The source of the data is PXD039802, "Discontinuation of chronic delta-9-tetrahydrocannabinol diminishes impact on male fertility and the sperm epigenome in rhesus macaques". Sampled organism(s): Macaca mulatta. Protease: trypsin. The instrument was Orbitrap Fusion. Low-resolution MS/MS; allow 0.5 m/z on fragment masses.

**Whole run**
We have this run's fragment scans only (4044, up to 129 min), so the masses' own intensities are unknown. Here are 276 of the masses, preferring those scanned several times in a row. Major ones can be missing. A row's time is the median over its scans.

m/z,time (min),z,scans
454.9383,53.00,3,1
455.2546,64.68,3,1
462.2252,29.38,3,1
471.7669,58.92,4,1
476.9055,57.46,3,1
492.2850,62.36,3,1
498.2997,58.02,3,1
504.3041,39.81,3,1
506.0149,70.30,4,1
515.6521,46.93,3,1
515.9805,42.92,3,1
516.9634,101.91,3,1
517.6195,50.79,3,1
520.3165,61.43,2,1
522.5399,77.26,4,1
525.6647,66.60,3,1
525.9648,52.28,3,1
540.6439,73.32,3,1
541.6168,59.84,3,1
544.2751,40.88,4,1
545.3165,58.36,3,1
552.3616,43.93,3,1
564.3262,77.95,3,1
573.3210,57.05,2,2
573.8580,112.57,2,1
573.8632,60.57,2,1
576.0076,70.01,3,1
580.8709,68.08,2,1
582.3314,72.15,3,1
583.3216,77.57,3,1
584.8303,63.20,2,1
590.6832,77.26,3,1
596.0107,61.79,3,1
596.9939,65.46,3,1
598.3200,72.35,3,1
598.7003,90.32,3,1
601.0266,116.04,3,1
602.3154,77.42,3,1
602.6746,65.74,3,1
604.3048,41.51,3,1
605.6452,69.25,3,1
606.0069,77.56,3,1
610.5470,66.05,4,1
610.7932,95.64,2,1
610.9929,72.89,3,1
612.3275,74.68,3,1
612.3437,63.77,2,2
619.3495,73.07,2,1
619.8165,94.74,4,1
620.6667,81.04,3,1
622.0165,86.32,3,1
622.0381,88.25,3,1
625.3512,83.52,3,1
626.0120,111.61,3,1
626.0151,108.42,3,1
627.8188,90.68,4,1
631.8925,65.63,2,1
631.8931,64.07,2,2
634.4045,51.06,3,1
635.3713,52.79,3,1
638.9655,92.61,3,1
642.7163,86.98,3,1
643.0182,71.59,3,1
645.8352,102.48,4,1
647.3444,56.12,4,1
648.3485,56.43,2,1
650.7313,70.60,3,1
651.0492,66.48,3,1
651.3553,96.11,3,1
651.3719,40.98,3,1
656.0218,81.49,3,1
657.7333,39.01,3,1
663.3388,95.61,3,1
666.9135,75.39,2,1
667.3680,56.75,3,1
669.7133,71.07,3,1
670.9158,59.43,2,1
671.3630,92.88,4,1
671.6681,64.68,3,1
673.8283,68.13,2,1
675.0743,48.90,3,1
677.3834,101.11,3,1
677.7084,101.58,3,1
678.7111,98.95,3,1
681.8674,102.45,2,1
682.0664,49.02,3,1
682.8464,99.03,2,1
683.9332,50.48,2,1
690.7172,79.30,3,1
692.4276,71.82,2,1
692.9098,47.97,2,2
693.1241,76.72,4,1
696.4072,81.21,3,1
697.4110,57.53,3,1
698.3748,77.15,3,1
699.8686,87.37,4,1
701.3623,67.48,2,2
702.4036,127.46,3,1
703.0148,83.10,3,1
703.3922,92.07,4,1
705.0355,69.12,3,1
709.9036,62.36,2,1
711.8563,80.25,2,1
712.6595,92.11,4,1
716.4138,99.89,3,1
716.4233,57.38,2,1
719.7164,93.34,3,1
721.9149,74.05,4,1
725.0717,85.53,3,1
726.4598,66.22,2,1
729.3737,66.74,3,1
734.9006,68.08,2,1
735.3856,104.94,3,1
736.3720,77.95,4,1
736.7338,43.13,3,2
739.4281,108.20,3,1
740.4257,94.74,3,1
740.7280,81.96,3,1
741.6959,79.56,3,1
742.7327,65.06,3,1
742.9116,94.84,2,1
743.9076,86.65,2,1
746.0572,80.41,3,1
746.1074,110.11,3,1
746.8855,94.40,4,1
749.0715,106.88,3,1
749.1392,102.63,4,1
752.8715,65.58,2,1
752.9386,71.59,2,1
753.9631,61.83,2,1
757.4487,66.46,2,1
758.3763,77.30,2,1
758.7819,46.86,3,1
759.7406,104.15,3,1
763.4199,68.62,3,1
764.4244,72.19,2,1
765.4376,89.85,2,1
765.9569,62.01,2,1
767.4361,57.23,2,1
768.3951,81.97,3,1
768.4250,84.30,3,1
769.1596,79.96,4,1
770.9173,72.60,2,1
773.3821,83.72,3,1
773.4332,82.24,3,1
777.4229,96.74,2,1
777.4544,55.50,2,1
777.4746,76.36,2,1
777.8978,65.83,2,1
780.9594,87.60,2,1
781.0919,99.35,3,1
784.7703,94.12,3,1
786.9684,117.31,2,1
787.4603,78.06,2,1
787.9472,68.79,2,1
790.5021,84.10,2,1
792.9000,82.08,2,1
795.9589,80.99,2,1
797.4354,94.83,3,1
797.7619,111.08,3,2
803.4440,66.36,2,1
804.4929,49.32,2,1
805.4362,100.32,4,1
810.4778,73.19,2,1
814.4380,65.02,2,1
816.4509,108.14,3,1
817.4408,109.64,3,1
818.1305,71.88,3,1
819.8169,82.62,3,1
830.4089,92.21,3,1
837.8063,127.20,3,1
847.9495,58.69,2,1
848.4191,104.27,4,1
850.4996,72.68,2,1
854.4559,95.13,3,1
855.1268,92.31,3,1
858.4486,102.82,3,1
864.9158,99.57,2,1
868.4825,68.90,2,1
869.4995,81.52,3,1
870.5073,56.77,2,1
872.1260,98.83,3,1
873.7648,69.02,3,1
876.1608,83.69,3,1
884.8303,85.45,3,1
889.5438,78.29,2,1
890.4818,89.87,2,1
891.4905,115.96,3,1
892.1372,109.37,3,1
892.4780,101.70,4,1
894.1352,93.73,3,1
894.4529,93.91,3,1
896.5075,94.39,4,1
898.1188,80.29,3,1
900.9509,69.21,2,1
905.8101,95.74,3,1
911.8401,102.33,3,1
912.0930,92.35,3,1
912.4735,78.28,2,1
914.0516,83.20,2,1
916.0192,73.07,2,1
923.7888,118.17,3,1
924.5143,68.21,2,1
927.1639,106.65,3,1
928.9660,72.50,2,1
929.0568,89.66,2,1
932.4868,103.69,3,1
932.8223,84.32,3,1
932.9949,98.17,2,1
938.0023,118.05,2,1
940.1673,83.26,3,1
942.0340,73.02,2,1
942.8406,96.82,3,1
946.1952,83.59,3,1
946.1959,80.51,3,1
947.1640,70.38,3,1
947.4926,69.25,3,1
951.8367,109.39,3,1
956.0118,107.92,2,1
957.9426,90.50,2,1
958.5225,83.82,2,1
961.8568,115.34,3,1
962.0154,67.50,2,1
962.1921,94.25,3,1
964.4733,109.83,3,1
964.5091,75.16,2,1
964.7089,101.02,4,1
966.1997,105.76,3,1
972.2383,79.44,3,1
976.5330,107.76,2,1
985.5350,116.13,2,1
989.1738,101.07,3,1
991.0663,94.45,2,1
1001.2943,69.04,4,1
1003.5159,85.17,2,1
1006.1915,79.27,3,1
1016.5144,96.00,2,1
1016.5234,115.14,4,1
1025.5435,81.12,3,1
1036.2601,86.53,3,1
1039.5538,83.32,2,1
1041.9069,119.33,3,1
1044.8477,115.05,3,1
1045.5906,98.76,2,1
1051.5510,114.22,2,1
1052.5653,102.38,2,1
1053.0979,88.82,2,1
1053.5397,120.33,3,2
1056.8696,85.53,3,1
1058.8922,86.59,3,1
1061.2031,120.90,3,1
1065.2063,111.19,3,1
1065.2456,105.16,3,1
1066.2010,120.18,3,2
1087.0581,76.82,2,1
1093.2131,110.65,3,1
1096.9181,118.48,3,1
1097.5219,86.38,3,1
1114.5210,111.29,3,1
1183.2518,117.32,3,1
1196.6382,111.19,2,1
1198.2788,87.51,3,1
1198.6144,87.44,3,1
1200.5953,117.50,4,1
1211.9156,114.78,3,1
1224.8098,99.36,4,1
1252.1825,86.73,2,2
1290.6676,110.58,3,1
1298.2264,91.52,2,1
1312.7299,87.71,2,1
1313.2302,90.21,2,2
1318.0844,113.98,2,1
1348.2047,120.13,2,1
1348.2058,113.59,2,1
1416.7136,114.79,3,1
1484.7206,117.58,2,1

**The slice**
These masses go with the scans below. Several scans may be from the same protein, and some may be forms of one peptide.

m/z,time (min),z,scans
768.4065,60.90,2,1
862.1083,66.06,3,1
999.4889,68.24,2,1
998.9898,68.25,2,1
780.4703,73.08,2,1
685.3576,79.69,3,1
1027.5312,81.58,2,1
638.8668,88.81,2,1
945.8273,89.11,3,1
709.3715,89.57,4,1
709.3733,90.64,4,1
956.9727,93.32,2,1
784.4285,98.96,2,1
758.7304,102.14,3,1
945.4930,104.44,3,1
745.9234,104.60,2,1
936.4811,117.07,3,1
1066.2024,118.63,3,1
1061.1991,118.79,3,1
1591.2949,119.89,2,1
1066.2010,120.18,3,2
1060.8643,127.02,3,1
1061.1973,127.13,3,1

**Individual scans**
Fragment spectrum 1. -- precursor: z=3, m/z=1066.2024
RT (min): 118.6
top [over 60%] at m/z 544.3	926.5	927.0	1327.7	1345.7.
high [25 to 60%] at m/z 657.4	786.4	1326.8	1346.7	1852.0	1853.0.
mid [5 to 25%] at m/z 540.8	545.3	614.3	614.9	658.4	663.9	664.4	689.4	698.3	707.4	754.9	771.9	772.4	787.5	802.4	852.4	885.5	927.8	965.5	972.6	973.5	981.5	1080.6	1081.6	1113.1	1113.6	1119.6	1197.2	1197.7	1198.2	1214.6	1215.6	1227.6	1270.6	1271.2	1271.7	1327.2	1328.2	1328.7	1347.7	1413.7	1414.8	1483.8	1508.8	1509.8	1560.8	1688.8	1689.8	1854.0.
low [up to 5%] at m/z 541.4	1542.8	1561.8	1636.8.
Identified fragments: 540.8 b7++, 544.3 y5, 545.3 y5 M+1, 614.3 b8++, 657.4 y6, 658.4 y6 M+1, 663.9 b9++, 707.4 b10++, 754.9 y13++, 786.4 y7, 787.5 y7 M+1, 852.4 b5, 885.5 y8, 926.5 b13++, 972.6 y9, 973.5 y9 M+1, 981.5 b6, 1080.6 b7, 1081.6 b7 M+1, 1113.1 b16++, 1119.6 y10, 1197.2 b18-H2O++, 1227.6 b8, 1270.6 b19++, 1326.8 b9, 1327.2 b20++, 1345.7 y12, 1346.7 y12 M+1, 1413.7 b10, 1414.8 b10 M+1, 1508.8 y13, 1509.8 y13 M+1, 1542.8 b11-H2O, 1560.8 b11, 1561.8 b11 M+1, 1636.8 y14, 1688.8 b12, 1689.8 b12 M+1, 1852.0 b13, 1853.0 b13 M+1
Best match: [TMTpro]-EIM[Oxidation]ASEVFVSFQYPEFSVELPNTGR
Confidence in the match: firm
Alternatives: none

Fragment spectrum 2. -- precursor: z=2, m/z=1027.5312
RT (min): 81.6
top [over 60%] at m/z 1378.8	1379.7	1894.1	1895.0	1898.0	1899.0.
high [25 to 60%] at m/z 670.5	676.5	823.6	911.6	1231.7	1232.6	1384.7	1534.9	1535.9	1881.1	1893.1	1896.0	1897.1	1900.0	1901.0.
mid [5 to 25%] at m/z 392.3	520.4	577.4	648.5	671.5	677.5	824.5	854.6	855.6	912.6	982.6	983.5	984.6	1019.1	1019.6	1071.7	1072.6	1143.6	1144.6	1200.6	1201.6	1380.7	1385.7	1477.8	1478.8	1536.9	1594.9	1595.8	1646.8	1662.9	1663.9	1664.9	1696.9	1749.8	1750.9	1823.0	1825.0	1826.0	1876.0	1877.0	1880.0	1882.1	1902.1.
Identified fragments: 392.3 b1, 520.4 b2, 577.4 b3, 648.5 a4, 670.5 y6, 671.5 y6 M+1, 676.5 b4, 677.5 b4 M+1, 823.6 b5, 824.5 b5 M+1, 854.6 y8, 855.6 y8 M+1, 911.6 y9, 912.6 y9 M+1, 983.5 b6, 984.6 b6 M+1, 1071.7 y10, 1072.6 y10 M+1, 1143.6 b7, 1144.6 b7 M+1, 1200.6 b8, 1201.6 b8 M+1, 1231.7 y11, 1232.6 y11 M+1, 1378.8 y12, 1379.7 y12 M+1, 1384.7 b10, 1385.7 b10 M+1, 1477.8 y13, 1534.9 y14, 1594.9 b12, 1595.8 b12 M+1, 1662.9 y15, 1749.8 b14-NH3, 1750.9 b14-NH3 M+1, 1880.0 b15, 1881.1 b15 M+1
Best match: [TMTpro]-SQGVFC[Carbamidomethyl]C[Carbamidomethyl]GPSPLTAIR
Confidence in the match: firm
Alternatives: none

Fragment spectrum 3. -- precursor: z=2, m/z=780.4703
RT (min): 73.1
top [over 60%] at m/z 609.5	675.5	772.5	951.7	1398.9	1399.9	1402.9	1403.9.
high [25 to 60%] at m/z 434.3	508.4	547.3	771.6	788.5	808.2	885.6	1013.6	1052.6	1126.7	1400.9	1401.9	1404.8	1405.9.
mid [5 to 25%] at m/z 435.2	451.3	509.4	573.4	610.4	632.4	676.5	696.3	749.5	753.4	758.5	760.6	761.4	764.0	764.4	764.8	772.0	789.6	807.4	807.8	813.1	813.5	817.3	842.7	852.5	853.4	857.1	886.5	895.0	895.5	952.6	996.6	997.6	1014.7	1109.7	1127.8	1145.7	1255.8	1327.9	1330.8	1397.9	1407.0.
Identified fragments: 434.3 b1, 435.2 b1 M+1, 451.3 y1, 508.4 y2, 509.4 y2 M+1, 547.3 b2, 609.5 y3, 610.4 y3 M+1, 675.5 b3, 676.5 b3 M+1, 760.6 a4, 771.6 parent-H2O++, 772.5 y4, 788.5 b4, 789.6 b4 M+1, 885.6 y5, 886.5 y5 M+1, 951.7 b5, 952.6 b5 M+1, 996.6 y6-NH3, 997.6 y6-NH3 M+1, 1013.6 y6, 1014.7 y6 M+1, 1052.6 b6, 1109.7 b7 or y7-NH3, 1126.7 y7, 1127.8 y7 M+1
Best match: [TMTpro]-ELQLYTGK[TMTpro]
Confidence in the match: firm
Alternatives: none

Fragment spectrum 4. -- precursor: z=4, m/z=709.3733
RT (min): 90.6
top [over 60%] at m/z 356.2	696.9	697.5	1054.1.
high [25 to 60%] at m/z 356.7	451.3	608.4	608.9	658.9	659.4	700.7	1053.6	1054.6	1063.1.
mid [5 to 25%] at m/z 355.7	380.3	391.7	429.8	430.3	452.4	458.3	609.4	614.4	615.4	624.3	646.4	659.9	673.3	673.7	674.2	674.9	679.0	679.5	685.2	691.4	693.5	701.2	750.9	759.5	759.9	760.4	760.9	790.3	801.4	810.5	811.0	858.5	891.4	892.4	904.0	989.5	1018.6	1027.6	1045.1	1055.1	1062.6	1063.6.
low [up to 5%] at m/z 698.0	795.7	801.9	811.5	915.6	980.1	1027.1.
Identified fragments: 356.2 y3++, 391.7 y4++, 451.3 y1, 452.4 y1 M+1, 614.4 y2, 615.4 y2 M+1, 646.4 b4, 658.9 b10++, 693.5 y3-H2O, 759.5 b5, 759.9 y11++, 810.5 y12++, 858.5 b6, 915.6 b7, 980.1 y15-H2O++, 1027.1 b17++, 1053.6 b18-H2O++, 1062.6 b18++
Best match: [TMTpro]-GQGVLVGNWTGDYQDGTAPYK[TMTpro]
Confidence in the match: firm
Alternatives: none

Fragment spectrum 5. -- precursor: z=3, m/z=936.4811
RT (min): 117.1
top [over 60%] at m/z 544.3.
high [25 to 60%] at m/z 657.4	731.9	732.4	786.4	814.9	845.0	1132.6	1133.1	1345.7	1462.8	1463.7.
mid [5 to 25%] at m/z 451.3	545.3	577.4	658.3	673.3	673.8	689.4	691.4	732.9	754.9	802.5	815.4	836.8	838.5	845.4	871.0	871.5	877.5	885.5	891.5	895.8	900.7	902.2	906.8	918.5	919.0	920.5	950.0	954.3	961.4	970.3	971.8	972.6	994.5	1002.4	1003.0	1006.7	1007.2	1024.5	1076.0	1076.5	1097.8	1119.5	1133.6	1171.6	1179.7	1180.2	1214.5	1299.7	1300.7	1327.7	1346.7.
Against scan 1, this peptide measures about 389.16 Da lighter. The peaks in common include scan 1's y5, y6, y7, y8, y9, y10, y12 and y13++. Shifted by that mass: scan 1's b7 to 691.4 (b4 here), b8 to 838.5 (b5 here), b11 to 1171.6 (b8 here), b12 to 1299.7 (b9 here), b13 to 1462.8 (b10 here).
Identified fragments: 544.3 y5, 545.3 y5 M+1, 657.4 y6, 658.3 y6 M+1, 673.8 y12++, 691.4 b4, 731.9 b10++, 754.9 y13++, 786.4 y7, 838.5 b5, 845.0 b12++, 885.5 y8, 918.5 b13++, 972.6 y9, 1076.0 b16++, 1119.5 y10, 1132.6 b17++, 1171.6 b8, 1299.7 b9, 1300.7 b9 M+1, 1327.7 y12-H2O, 1345.7 y12, 1346.7 y12 M+1, 1462.8 b10, 1463.7 b10 M+1
Best match: [TMTpro]-ASEVFVSFQYPEFSVELPNTGR
Confidence in the match: firm
Alternatives: none

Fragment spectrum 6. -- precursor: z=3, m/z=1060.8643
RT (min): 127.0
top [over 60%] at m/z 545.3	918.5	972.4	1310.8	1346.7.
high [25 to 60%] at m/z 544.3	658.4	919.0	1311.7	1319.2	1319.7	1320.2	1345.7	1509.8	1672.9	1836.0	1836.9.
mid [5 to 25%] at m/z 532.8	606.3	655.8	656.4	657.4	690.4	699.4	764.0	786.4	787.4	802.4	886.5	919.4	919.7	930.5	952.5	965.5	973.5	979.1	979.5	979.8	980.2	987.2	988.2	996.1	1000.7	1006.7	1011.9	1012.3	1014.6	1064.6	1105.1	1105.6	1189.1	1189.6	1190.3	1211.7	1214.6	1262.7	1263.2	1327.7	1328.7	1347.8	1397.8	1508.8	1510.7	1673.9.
Relative to scan 1, this peptide measures about 16.01 Da lighter. The peaks in common include that scan's y5, y6, y7, y9, y12 and y13. Shifted by that mass: that scan's b6 to 965.5, b7 to 1064.6, b8 to 1211.7, b9 to 1310.8, b10 to 1397.8.
Identified fragments: 544.3 y5, 657.4 y6, 699.4 b10++, 786.4 y7, 918.5 b13++, 965.5 b6, 972.4 y9, 973.5 y9 M+1, 1064.6 b7, 1105.1 b16++, 1189.1 b18-H2O++, 1211.7 b8, 1262.7 b19++, 1310.8 b9, 1311.7 b9 M+1, 1319.2 b20++, 1327.7 y12-H2O, 1328.7 y12-H2O M+1, 1345.7 y12, 1397.8 b10, 1508.8 y13, 1672.9 b12, 1673.9 b12 M+1, 1836.0 b13, 1836.9 b13 M+1
Best match: [TMTpro]-EIMASEVFVSFQYPEFSVELPNTGR
Confidence in the match: good
Alternatives: none

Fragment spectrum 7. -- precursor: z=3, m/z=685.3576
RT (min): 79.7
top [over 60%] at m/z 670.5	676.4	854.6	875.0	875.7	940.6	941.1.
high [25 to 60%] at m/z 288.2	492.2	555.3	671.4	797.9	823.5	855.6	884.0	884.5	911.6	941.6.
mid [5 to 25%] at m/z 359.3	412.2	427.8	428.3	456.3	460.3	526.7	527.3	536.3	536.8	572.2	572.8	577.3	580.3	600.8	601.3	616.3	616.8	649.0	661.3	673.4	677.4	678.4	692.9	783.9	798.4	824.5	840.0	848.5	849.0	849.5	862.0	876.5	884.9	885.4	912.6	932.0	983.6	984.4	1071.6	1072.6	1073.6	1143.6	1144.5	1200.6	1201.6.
Same neutral mass as scan 2, in a different charge state, but 2 min earlier. The peaks in common include scan 2's b5, b6, b7, b8, y6, y8, y9 and y10.
Identified fragments: 288.2 y2, 359.3 y3, 427.8 y8++, 456.3 y9++, 460.3 y4, 527.3 y10-H2O++, 536.3 y10++, 577.3 b3, 600.8 b8++, 616.3 y11++, 670.5 y6, 671.4 y6 M+1, 676.4 b4, 677.4 b4 M+1, 692.9 b10++, 797.9 b12++, 823.5 b5, 824.5 b5 M+1, 848.5 b13++, 854.6 y8, 855.6 y8 M+1, 875.0 b14-H2O++, 884.0 b14++, 911.6 y9, 912.6 y9 M+1, 940.6 b15++, 983.6 b6, 984.4 b6 M+1, 1071.6 y10, 1072.6 y10 M+1, 1143.6 b7, 1144.5 b7 M+1, 1200.6 b8, 1201.6 b8 M+1
Best match: [TMTpro]-SQGVFC[Carbamidomethyl]C[Carbamidomethyl]GPSPLTAIR
Confidence in the match: firm
Alternatives: none

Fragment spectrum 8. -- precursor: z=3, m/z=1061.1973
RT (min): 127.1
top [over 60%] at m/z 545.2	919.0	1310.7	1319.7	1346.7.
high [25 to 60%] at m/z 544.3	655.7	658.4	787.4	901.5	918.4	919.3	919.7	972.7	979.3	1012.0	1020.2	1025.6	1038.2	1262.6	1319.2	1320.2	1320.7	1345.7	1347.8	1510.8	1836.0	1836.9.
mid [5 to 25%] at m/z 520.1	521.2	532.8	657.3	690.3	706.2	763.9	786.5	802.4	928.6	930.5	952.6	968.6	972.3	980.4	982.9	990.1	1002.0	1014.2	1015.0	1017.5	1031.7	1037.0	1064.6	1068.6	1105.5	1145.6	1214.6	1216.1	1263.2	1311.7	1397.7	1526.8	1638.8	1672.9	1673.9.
Identified fragments: 532.8 b7++, 544.3 y5, 657.3 y6, 786.5 y7, 919.0 b13++, 972.7 y9, 1064.6 b7, 1105.5 b16++, 1263.2 b19++, 1310.7 b9, 1311.7 b9 M+1, 1319.7 b20++, 1345.7 y12, 1397.7 b10, 1526.8 b11-H2O
Best match: [TMTpro]-EIMASEVFVSFQ[Deamidated]YPEFSVELPNTGR
Confidence in the match: speculative
Alternatives: none

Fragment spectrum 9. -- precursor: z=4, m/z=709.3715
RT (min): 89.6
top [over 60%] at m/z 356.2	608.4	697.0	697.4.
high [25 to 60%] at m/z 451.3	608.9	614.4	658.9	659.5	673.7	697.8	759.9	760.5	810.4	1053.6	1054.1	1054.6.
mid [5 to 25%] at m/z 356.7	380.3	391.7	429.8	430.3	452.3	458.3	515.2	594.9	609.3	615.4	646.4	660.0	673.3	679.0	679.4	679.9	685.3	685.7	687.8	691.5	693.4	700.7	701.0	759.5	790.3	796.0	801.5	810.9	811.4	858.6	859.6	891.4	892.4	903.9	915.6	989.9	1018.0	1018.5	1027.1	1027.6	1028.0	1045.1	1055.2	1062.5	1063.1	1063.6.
The same precursor as scan 4. Recurring here: scan 4's b17++, b18++, y1, y2, y3++, y4++, y11++ and y12++.
Identified fragments: 356.2 y3++, 391.7 y4++, 451.3 y1, 452.3 y1 M+1, 614.4 y2, 615.4 y2 M+1, 646.4 b4, 658.9 b10++, 693.4 y3-H2O, 759.5 b5, 759.9 y11++, 801.5 y12-H2O++, 810.4 y12++, 858.6 b6, 859.6 b6 M+1, 915.6 b7, 1018.0 b17-H2O++, 1027.1 b17++, 1053.6 b18-H2O++, 1062.5 b18++
Best match: [TMTpro]-GQGVLVGNWTGDYQDGTAPYK[TMTpro]
Confidence in the match: firm
Alternatives: none

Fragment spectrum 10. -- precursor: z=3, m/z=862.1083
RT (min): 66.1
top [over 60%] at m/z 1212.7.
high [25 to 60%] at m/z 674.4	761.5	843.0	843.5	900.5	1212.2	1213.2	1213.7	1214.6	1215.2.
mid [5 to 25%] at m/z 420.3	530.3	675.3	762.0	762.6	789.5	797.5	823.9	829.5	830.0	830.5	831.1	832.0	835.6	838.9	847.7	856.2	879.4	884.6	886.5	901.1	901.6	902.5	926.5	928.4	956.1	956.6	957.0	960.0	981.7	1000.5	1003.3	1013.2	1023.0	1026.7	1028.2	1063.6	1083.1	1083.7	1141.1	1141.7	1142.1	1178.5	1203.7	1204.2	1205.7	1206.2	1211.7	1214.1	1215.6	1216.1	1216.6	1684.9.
Identified fragments: 420.3 b1, 530.3 y4, 674.4 y6, 675.3 y6 M+1, 761.5 b7++, 797.5 b4, 830.0 y11++, 843.0 b8++, 900.5 y8, 926.5 b5, 956.1 b10++, 1026.7 y14++, 1028.2 b12++, 1063.6 y9, 1083.1 y15++, 1141.1 b14++, 1205.7 b15++, 1684.9 b8
Best match: [TMTpro]-DITYEYK[TMTpro]YPEGSPEER
Confidence in the match: firm
Alternatives: none

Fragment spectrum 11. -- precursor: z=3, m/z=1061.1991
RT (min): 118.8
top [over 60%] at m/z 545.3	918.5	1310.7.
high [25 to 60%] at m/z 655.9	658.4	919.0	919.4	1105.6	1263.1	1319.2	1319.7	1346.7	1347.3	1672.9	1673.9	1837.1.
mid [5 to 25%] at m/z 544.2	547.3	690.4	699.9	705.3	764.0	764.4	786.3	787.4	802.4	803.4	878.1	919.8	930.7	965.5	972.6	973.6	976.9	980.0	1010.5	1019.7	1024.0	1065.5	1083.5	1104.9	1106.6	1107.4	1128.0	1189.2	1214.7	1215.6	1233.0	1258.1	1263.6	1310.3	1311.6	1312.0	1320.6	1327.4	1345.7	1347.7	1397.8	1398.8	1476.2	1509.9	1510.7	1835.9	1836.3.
Identified fragments: 545.3 y5, 547.3 b2, 655.9 b9++, 658.4 y6, 787.4 y7, 918.5 b13++, 965.5 b6, 973.6 y9, 1104.9 b16++, 1189.2 b18-H2O++, 1310.3 b20-H2O++, 1310.7 b9, 1311.6 b9 M+1, 1319.2 b20++, 1346.7 y12, 1397.8 b10, 1398.8 b10 M+1, 1509.9 y13, 1510.7 y13 M+1, 1672.9 b12, 1673.9 b12 M+1, 1835.9 b13
Best match: [TMTpro]-EIMASEVFVSFQYPEFSVELPN[Deamidated]TGR
Confidence in the match: tentative
Alternatives: none

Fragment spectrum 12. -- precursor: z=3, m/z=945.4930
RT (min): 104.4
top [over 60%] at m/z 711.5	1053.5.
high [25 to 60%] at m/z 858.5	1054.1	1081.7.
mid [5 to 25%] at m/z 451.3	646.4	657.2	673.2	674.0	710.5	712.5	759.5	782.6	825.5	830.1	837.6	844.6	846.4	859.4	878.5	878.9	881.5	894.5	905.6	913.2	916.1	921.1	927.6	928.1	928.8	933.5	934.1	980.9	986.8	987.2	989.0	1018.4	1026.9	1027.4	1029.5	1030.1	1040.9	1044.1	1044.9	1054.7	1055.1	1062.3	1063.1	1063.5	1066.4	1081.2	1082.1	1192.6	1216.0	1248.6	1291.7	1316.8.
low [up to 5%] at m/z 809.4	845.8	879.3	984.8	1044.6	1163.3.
Same neutral mass as scan 9, at another charge, but 15 min later. Recurring here: that scan's b4, b5, b6, b17++ and y1.
Identified fragments: 451.3 y1, 646.4 b4, 711.5 y3, 712.5 y3 M+1, 759.5 b5, 782.6 y4, 858.5 b6, 859.4 b6 M+1, 881.5 b14-H2O++, 989.0 y15++, 1026.9 b17++, 1053.5 b18-H2O++, 1192.6 b20++, 1216.0 b9, 1316.8 b10
Best match: [TMTpro]-GQGVLVGNWTGDYQDGTAPYK[TMTpro]
Confidence in the match: firm
Alternatives: none

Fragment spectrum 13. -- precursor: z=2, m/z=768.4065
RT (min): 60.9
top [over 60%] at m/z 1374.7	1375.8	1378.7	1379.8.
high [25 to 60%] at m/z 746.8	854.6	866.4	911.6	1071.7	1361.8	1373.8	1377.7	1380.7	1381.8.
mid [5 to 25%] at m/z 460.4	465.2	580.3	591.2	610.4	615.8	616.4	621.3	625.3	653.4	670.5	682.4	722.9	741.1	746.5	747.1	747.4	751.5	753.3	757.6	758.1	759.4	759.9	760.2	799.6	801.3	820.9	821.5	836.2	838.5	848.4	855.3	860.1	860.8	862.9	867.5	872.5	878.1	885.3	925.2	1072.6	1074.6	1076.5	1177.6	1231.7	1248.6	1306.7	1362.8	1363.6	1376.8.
Compared with scan 2, this peptide measures about 518.25 Da lighter. Shared peaks include that scan's y6, y8, y9 and y10. Shifted by that mass: scan 2's b6 to 465.2 (b1 here), b7 to 625.3 (b2 here), b8 to 682.4 (b3 here), b10 to 866.4 (b5 here), b12 to 1076.5 (b7 here).
Identified fragments: 460.4 y4, 465.2 b1, 625.3 b2, 670.5 y6, 682.4 b3, 751.5 a4, 757.6 y7, 759.4 parent-H2O++, 848.4 b5-H2O, 854.6 y8, 866.4 b5, 867.5 b5 M+1, 911.6 y9, 1071.7 y10, 1072.6 y10 M+1, 1076.5 b7, 1177.6 b8, 1248.6 b9, 1361.8 b10, 1362.8 b10 M+1
Best match: [TMTpro]-C[Carbamidomethyl]C[Carbamidomethyl]GPSPLTAIR
Confidence in the match: firm
Alternatives: none

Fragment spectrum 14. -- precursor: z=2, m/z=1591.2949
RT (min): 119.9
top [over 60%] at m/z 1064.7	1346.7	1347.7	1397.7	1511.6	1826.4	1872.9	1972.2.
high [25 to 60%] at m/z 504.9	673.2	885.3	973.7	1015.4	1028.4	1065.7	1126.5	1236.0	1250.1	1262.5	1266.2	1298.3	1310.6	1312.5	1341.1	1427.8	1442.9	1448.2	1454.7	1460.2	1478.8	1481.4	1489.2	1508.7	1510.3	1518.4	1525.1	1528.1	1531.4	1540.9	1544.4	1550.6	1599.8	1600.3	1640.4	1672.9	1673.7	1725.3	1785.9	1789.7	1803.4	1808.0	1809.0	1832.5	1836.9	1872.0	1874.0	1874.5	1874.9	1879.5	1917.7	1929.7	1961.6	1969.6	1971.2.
Identified fragments: 885.3 y8, 1064.7 b7, 1065.7 b7 M+1, 1310.6 b9, 1397.7 b10, 1508.7 y13, 1836.9 b13, 1872.0 y16, 1971.2 y17
Best match: [TMTpro]-EIMASEVFVSFQ[Deamidated]YPEFSVELPNTGR
Confidence in the match: tentative
Alternatives: [TMTpro]-EIMASEVFVSFQYPEFSVELPN[Deamidated]TGR [speculative]
These differ only in where the modification sits.

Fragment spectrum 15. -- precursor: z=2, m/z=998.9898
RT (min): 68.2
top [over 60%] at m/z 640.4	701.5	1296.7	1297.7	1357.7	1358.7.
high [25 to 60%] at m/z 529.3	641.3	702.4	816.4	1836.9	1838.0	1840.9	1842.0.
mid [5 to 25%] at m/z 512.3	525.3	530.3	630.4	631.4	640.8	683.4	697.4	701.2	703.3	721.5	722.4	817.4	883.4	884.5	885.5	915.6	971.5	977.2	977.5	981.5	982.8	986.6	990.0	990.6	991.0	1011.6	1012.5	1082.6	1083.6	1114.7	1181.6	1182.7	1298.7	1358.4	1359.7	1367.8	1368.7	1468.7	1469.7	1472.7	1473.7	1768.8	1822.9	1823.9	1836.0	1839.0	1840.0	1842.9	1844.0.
Identified fragments: 512.3 y4-NH3, 525.3 b2, 529.3 y4, 530.3 y4 M+1, 630.4 y5, 640.4 b3, 683.4 y6-H2O, 697.4 b4, 701.5 y6, 702.4 y6 M+1, 816.4 y7, 817.4 y7 M+1, 883.4 b5, 884.5 b5 M+1, 915.6 y8, 986.6 y9, 990.0 parent-H2O++, 1011.6 b6, 1012.5 b6 M+1, 1082.6 b7, 1083.6 b7 M+1, 1114.7 y10, 1181.6 b8, 1182.7 b8 M+1, 1296.7 b9, 1297.7 b9 M+1, 1357.7 y12, 1367.8 b10, 1368.7 b10 M+1, 1468.7 b11, 1469.7 b11 M+1, 1472.7 y13, 1473.7 y13 M+1, 1822.9 b14
Best match: [TMTpro]-GYDGWQAVDATPQER
Confidence in the match: firm
Alternatives: none

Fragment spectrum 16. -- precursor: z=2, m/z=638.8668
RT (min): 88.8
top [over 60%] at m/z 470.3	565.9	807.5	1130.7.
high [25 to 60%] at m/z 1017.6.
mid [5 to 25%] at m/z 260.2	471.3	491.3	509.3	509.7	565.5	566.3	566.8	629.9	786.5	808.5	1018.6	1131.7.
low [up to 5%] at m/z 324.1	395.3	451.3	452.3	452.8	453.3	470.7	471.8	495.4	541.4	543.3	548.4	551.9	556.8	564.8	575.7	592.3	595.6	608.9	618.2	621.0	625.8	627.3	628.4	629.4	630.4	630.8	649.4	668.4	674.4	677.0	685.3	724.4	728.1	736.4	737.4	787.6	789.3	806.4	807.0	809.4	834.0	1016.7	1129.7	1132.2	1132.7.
Identified fragments: 260.2 y2, 452.3 y4-H2O, 470.3 y4, 491.3 b1, 541.4 y5, 592.3 b2, 629.9 parent-H2O++, 736.4 b4, 737.4 b4 M+1, 786.5 y8, 787.6 y8 M+1, 807.5 b5, 808.5 b5 M+1, 1017.6 b7, 1018.6 b7 M+1, 1130.7 b8, 1131.7 b8 M+1
Best match: [TMTpro]-WTGSAPILQ
Confidence in the match: firm
Alternatives: none

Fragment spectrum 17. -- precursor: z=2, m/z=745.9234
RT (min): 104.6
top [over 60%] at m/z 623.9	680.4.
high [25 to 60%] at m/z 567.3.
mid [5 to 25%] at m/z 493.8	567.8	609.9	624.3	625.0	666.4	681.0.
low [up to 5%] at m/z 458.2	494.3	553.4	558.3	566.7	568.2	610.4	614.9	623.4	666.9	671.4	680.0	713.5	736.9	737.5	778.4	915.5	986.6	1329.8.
Identified fragments: 458.2 b5++, 493.8 b6++, 567.3 b7++, 623.9 b8++, 680.4 b9++, 736.9 parent-H2O++, 778.4 b4, 915.5 b5, 986.6 b6
Best match: [TMTpro]-QVMDHAFLLL
Confidence in the match: firm
Alternatives: none

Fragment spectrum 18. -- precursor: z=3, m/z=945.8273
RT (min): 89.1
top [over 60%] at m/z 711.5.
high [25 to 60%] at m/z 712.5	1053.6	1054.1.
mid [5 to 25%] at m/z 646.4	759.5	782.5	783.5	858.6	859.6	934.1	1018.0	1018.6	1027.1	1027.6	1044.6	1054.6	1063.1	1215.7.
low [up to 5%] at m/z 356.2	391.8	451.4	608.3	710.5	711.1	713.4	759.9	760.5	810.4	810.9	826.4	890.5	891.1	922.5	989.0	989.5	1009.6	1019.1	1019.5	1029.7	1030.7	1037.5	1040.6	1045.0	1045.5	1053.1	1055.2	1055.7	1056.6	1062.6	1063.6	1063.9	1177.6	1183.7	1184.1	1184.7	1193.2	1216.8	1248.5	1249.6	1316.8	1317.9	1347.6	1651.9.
Identified fragments: 356.2 y3++, 451.4 y1, 646.4 b4, 711.5 y3, 712.5 y3 M+1, 759.5 b5, 759.9 y11++, 782.5 y4, 783.5 y4 M+1, 810.4 y12++, 858.6 b6, 859.6 b6 M+1, 890.5 b14++, 922.5 y6-H2O, 989.0 y15++, 1018.0 b17-H2O++, 1027.1 b17++, 1029.7 b8, 1030.7 b8 M+1, 1053.6 b18-H2O++, 1062.6 b18++, 1183.7 y8, 1215.7 b9, 1216.8 b9 M+1, 1316.8 b10, 1317.9 b10 M+1, 1651.9 b13
Best match: [TMTpro]-GQGVLVGNWTGDYQDGTAPYK[TMTpro] selected as M+1
Confidence in the match: good
Alternatives: none

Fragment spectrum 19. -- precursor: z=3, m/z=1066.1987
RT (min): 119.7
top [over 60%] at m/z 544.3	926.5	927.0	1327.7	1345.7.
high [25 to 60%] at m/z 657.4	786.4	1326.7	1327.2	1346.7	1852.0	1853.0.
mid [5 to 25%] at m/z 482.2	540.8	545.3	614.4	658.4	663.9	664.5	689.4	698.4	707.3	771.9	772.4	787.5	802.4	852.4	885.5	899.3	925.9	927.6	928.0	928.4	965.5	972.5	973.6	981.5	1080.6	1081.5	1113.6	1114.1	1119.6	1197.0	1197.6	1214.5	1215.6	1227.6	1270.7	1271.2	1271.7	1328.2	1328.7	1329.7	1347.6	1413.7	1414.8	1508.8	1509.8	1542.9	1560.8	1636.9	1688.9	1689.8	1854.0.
Same precursor as scan 1. The peaks in common include that scan's y6, y7, y8, y9, y10, y12, y13 and y14.
Identified fragments: 540.8 b7++, 544.3 y5, 545.3 y5 M+1, 614.4 b8++, 657.4 y6, 658.4 y6 M+1, 663.9 b9++, 786.4 y7, 787.5 y7 M+1, 852.4 b5, 885.5 y8, 926.5 b13++, 972.5 y9, 973.6 y9 M+1, 981.5 b6, 1080.6 b7, 1081.5 b7 M+1, 1119.6 y10, 1197.0 b18-H2O++, 1227.6 b8, 1270.7 b19++, 1326.7 b9, 1327.2 b20++, 1345.7 y12, 1346.7 y12 M+1, 1413.7 b10, 1414.8 b10 M+1, 1508.8 y13, 1509.8 y13 M+1, 1542.9 b11-H2O, 1560.8 b11, 1636.9 y14, 1688.9 b12, 1689.8 b12 M+1, 1852.0 b13, 1853.0 b13 M+1
Best match: [TMTpro]-EIM[Oxidation]ASEVFVSFQYPEFSVELPNTGR
Confidence in the match: firm
Alternatives: none

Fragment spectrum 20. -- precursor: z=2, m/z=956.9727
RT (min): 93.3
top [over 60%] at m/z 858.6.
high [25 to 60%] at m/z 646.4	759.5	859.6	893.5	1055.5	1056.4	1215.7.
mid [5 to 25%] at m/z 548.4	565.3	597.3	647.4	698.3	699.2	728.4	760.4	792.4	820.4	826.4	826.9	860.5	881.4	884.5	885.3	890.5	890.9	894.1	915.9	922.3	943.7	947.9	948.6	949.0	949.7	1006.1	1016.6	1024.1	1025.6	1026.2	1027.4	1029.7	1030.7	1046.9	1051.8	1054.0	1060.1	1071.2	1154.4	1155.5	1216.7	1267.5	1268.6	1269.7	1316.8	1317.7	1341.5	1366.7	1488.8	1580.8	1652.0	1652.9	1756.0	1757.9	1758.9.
Relative to scan 9, this peptide measures about 921.53 Da lighter. Shared peaks include scan 9's b4, b5 and b6.
Identified fragments: 597.3 y5, 646.4 b4, 647.4 b4 M+1, 698.3 y6, 699.2 y6 M+1, 759.5 b5, 760.4 b5 M+1, 858.6 b6, 859.6 b6 M+1, 884.5 y7, 947.9 parent-H2O++, 1029.7 b8, 1055.5 y9, 1056.4 y9 M+1, 1154.4 y10, 1155.5 y10 M+1, 1215.7 b9, 1216.7 b9 M+1, 1267.5 y11, 1268.6 y11 M+1, 1316.8 b10, 1317.7 b10 M+1, 1366.7 y12, 1488.8 b12, 1652.0 b13, 1652.9 b13 M+1
Best match: [TMTpro]-GQGVLVGNWTGDYQD
Confidence in the match: firm
Alternatives: none

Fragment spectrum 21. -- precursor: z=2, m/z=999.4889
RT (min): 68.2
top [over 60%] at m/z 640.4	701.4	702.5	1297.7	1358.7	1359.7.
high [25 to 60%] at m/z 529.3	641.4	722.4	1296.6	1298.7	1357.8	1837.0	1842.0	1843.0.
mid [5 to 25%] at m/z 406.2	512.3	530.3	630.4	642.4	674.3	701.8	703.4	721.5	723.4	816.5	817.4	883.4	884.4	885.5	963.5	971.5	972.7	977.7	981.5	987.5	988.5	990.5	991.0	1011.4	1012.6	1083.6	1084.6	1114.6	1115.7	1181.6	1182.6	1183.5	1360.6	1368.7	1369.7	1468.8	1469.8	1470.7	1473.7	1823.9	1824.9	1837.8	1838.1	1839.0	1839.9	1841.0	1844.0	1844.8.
Compared with scan 15, this peptide measures about 1.00 Da heavier. The peaks in common include scan 15's b3, b5, y4, y5, y6 and y7.
Identified fragments: 512.3 y4-NH3, 529.3 y4, 630.4 y5, 640.4 b3, 701.4 y6, 816.5 y7, 817.4 y7 M+1, 883.4 b5, 990.5 parent-H2O++, 1012.6 b6, 1083.6 b7, 1084.6 b7 M+1, 1115.7 y10, 1182.6 b8, 1183.5 b8 M+1, 1297.7 b9, 1298.7 b9 M+1, 1358.7 y12, 1359.7 y12 M+1, 1368.7 b10, 1369.7 b10 M+1, 1469.8 b11, 1470.7 b11 M+1, 1473.7 y13, 1823.9 b14, 1824.9 b14 M+1
Best match: [TMTpro]-GYDGWQ[Deamidated]AVDATPQER
Confidence in the match: good
Alternatives: none

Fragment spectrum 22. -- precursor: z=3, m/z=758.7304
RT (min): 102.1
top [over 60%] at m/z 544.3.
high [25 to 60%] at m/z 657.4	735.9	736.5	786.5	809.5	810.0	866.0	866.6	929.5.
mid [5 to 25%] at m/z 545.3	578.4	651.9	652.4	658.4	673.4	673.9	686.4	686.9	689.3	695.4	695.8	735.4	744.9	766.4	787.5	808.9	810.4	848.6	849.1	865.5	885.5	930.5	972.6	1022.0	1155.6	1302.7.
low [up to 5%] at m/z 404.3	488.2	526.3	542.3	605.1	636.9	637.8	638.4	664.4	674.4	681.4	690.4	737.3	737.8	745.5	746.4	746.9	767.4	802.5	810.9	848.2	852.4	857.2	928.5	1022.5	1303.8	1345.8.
Relative to scan 5, the neutral mass is about 533.25 Da lighter. Shared peaks include scan 5's y5, y6, y7, y8, y9, y12 and y12++. Shifted by that mass, divided by the ion's charge: that scan's b8 to 638.4 (b3 here), b9 to 766.4 (b4 here), b10 to 929.5 (b5 here), b13++ to 651.9 (b8++ here), b16++ to 809.5 (b11++ here).
Identified fragments: 404.3 b1, 526.3 y5-H2O, 544.3 y5, 545.3 y5 M+1, 638.4 b3, 651.9 b8++, 657.4 y6, 658.4 y6 M+1, 673.4 y12++, 686.4 b9-H2O++, 695.4 b9++, 735.9 b10-H2O++, 744.9 b10++, 766.4 b4, 767.4 b4 M+1, 786.5 y7, 787.5 y7 M+1, 809.5 b11++, 866.0 b12++, 885.5 y8, 929.5 b5, 930.5 b5 M+1, 972.6 y9, 1155.6 b7, 1302.7 b8, 1303.8 b8 M+1, 1345.8 y12
Best match: [TMTpro]-VSFQYPEFSVELPNTGR
Confidence in the match: firm
Alternatives: none

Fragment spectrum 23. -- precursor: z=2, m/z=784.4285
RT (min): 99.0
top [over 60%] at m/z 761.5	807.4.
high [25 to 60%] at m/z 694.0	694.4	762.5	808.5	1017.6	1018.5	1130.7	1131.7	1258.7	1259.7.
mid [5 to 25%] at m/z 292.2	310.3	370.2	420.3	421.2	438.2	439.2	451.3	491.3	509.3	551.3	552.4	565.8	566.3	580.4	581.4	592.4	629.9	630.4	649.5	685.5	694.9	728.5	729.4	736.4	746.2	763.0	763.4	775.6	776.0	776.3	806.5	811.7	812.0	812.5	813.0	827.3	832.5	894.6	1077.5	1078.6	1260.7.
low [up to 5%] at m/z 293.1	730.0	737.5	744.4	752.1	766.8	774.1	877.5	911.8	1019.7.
Relative to scan 16, this peptide measures about 291.12 Da heavier. The peaks in common include scan 16's b1, b2, b4, b5, b7 and b8. Shifted by that mass: scan 16's y2 to 551.3 (y4 here), y4 to 761.5 (y6 here), y5 to 832.5 (y7 here), y8 to 1077.5 (y10 here).
Identified fragments: 292.2 y2-H2O, 310.3 y2, 420.3 y3-H2O, 421.2 y3-NH3, 438.2 y3, 439.2 y3 M+1, 491.3 b1, 551.3 y4, 552.4 y4 M+1, 592.4 b2, 649.5 b3, 736.4 b4, 737.5 b4 M+1, 744.4 y6-NH3, 761.5 y6, 775.6 parent-H2O++, 807.4 b5, 808.5 b5 M+1, 832.5 y7, 1017.6 b7, 1077.5 y10, 1130.7 b8, 1131.7 b8 M+1, 1258.7 b9, 1259.7 b9 M+1
Best match: [TMTpro]-WTGSAPILQQY
Confidence in the match: firm
Alternatives: none

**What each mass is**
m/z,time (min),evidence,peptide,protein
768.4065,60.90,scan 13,[TMTpro]-C[Carbamidomethyl]C[Carbamidomethyl]GPSPLTAIR,TGM4
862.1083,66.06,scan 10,[TMTpro]-DITYEYK[TMTpro]YPEGSPEER,TGM4
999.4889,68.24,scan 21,[TMTpro]-GYDGWQ[Deamidated]AVDATPQER,TGM4
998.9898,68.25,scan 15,[TMTpro]-GYDGWQAVDATPQER,TGM4
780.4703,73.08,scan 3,[TMTpro]-ELQLYTGK[TMTpro],TGM4
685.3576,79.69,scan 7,[TMTpro]-SQGVFC[Carbamidomethyl]C[Carbamidomethyl]GPSPLTAIR,TGM4
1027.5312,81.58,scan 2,[TMTpro]-SQGVFC[Carbamidomethyl]C[Carbamidomethyl]GPSPLTAIR,TGM4
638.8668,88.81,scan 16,[TMTpro]-WTGSAPILQ,TGM4
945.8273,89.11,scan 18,[TMTpro]-GQGVLVGNWTGDYQDGTAPYK[TMTpro] selected as M+1,TGM4
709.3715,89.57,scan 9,[TMTpro]-GQGVLVGNWTGDYQDGTAPYK[TMTpro],TGM4
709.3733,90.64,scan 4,[TMTpro]-GQGVLVGNWTGDYQDGTAPYK[TMTpro],TGM4
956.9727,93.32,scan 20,[TMTpro]-GQGVLVGNWTGDYQD,TGM4
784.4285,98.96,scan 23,[TMTpro]-WTGSAPILQQY,TGM4
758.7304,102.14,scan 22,[TMTpro]-VSFQYPEFSVELPNTGR,TGM4
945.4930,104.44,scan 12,[TMTpro]-GQGVLVGNWTGDYQDGTAPYK[TMTpro],TGM4
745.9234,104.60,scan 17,[TMTpro]-QVMDHAFLLL,TGM4
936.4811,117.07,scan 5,[TMTpro]-ASEVFVSFQYPEFSVELPNTGR,TGM4
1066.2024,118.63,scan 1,[TMTpro]-EIM[Oxidation]ASEVFVSFQYPEFSVELPNTGR,TGM4
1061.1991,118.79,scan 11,[TMTpro]-EIMASEVFVSFQYPEFSVELPN[Deamidated]TGR (only a guess),"TGM4, if the peptide is right"
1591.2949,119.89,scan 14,[TMTpro]-EIMASEVFVSFQ[Deamidated]YPEFSVELPNTGR (only a guess),"TGM4, if the peptide is right"
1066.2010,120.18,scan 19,[TMTpro]-EIM[Oxidation]ASEVFVSFQYPEFSVELPNTGR,TGM4
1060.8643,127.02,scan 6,[TMTpro]-EIMASEVFVSFQYPEFSVELPNTGR,TGM4
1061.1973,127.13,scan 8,[TMTpro]-EIMASEVFVSFQ[Deamidated]YPEFSVELPNTGR (only a guess),"TGM4, if the peptide is right"

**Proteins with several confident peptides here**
- Scans 1, 2, 3, 4, 5, 6, 7, 9, 10, 12, 13, 15, 16, 17, 18, 19, 20, 21, 22 and 23: 13 peptides of Protein-glutamine gamma-glutamyltransferase 4 (TGM4, A0A5F8AHV0). These scans cover residues 225-256, 342-372, 433-458, 511-518 and 574-598 of its 684 residues. Scans 8, 11 and 14 may belong here too.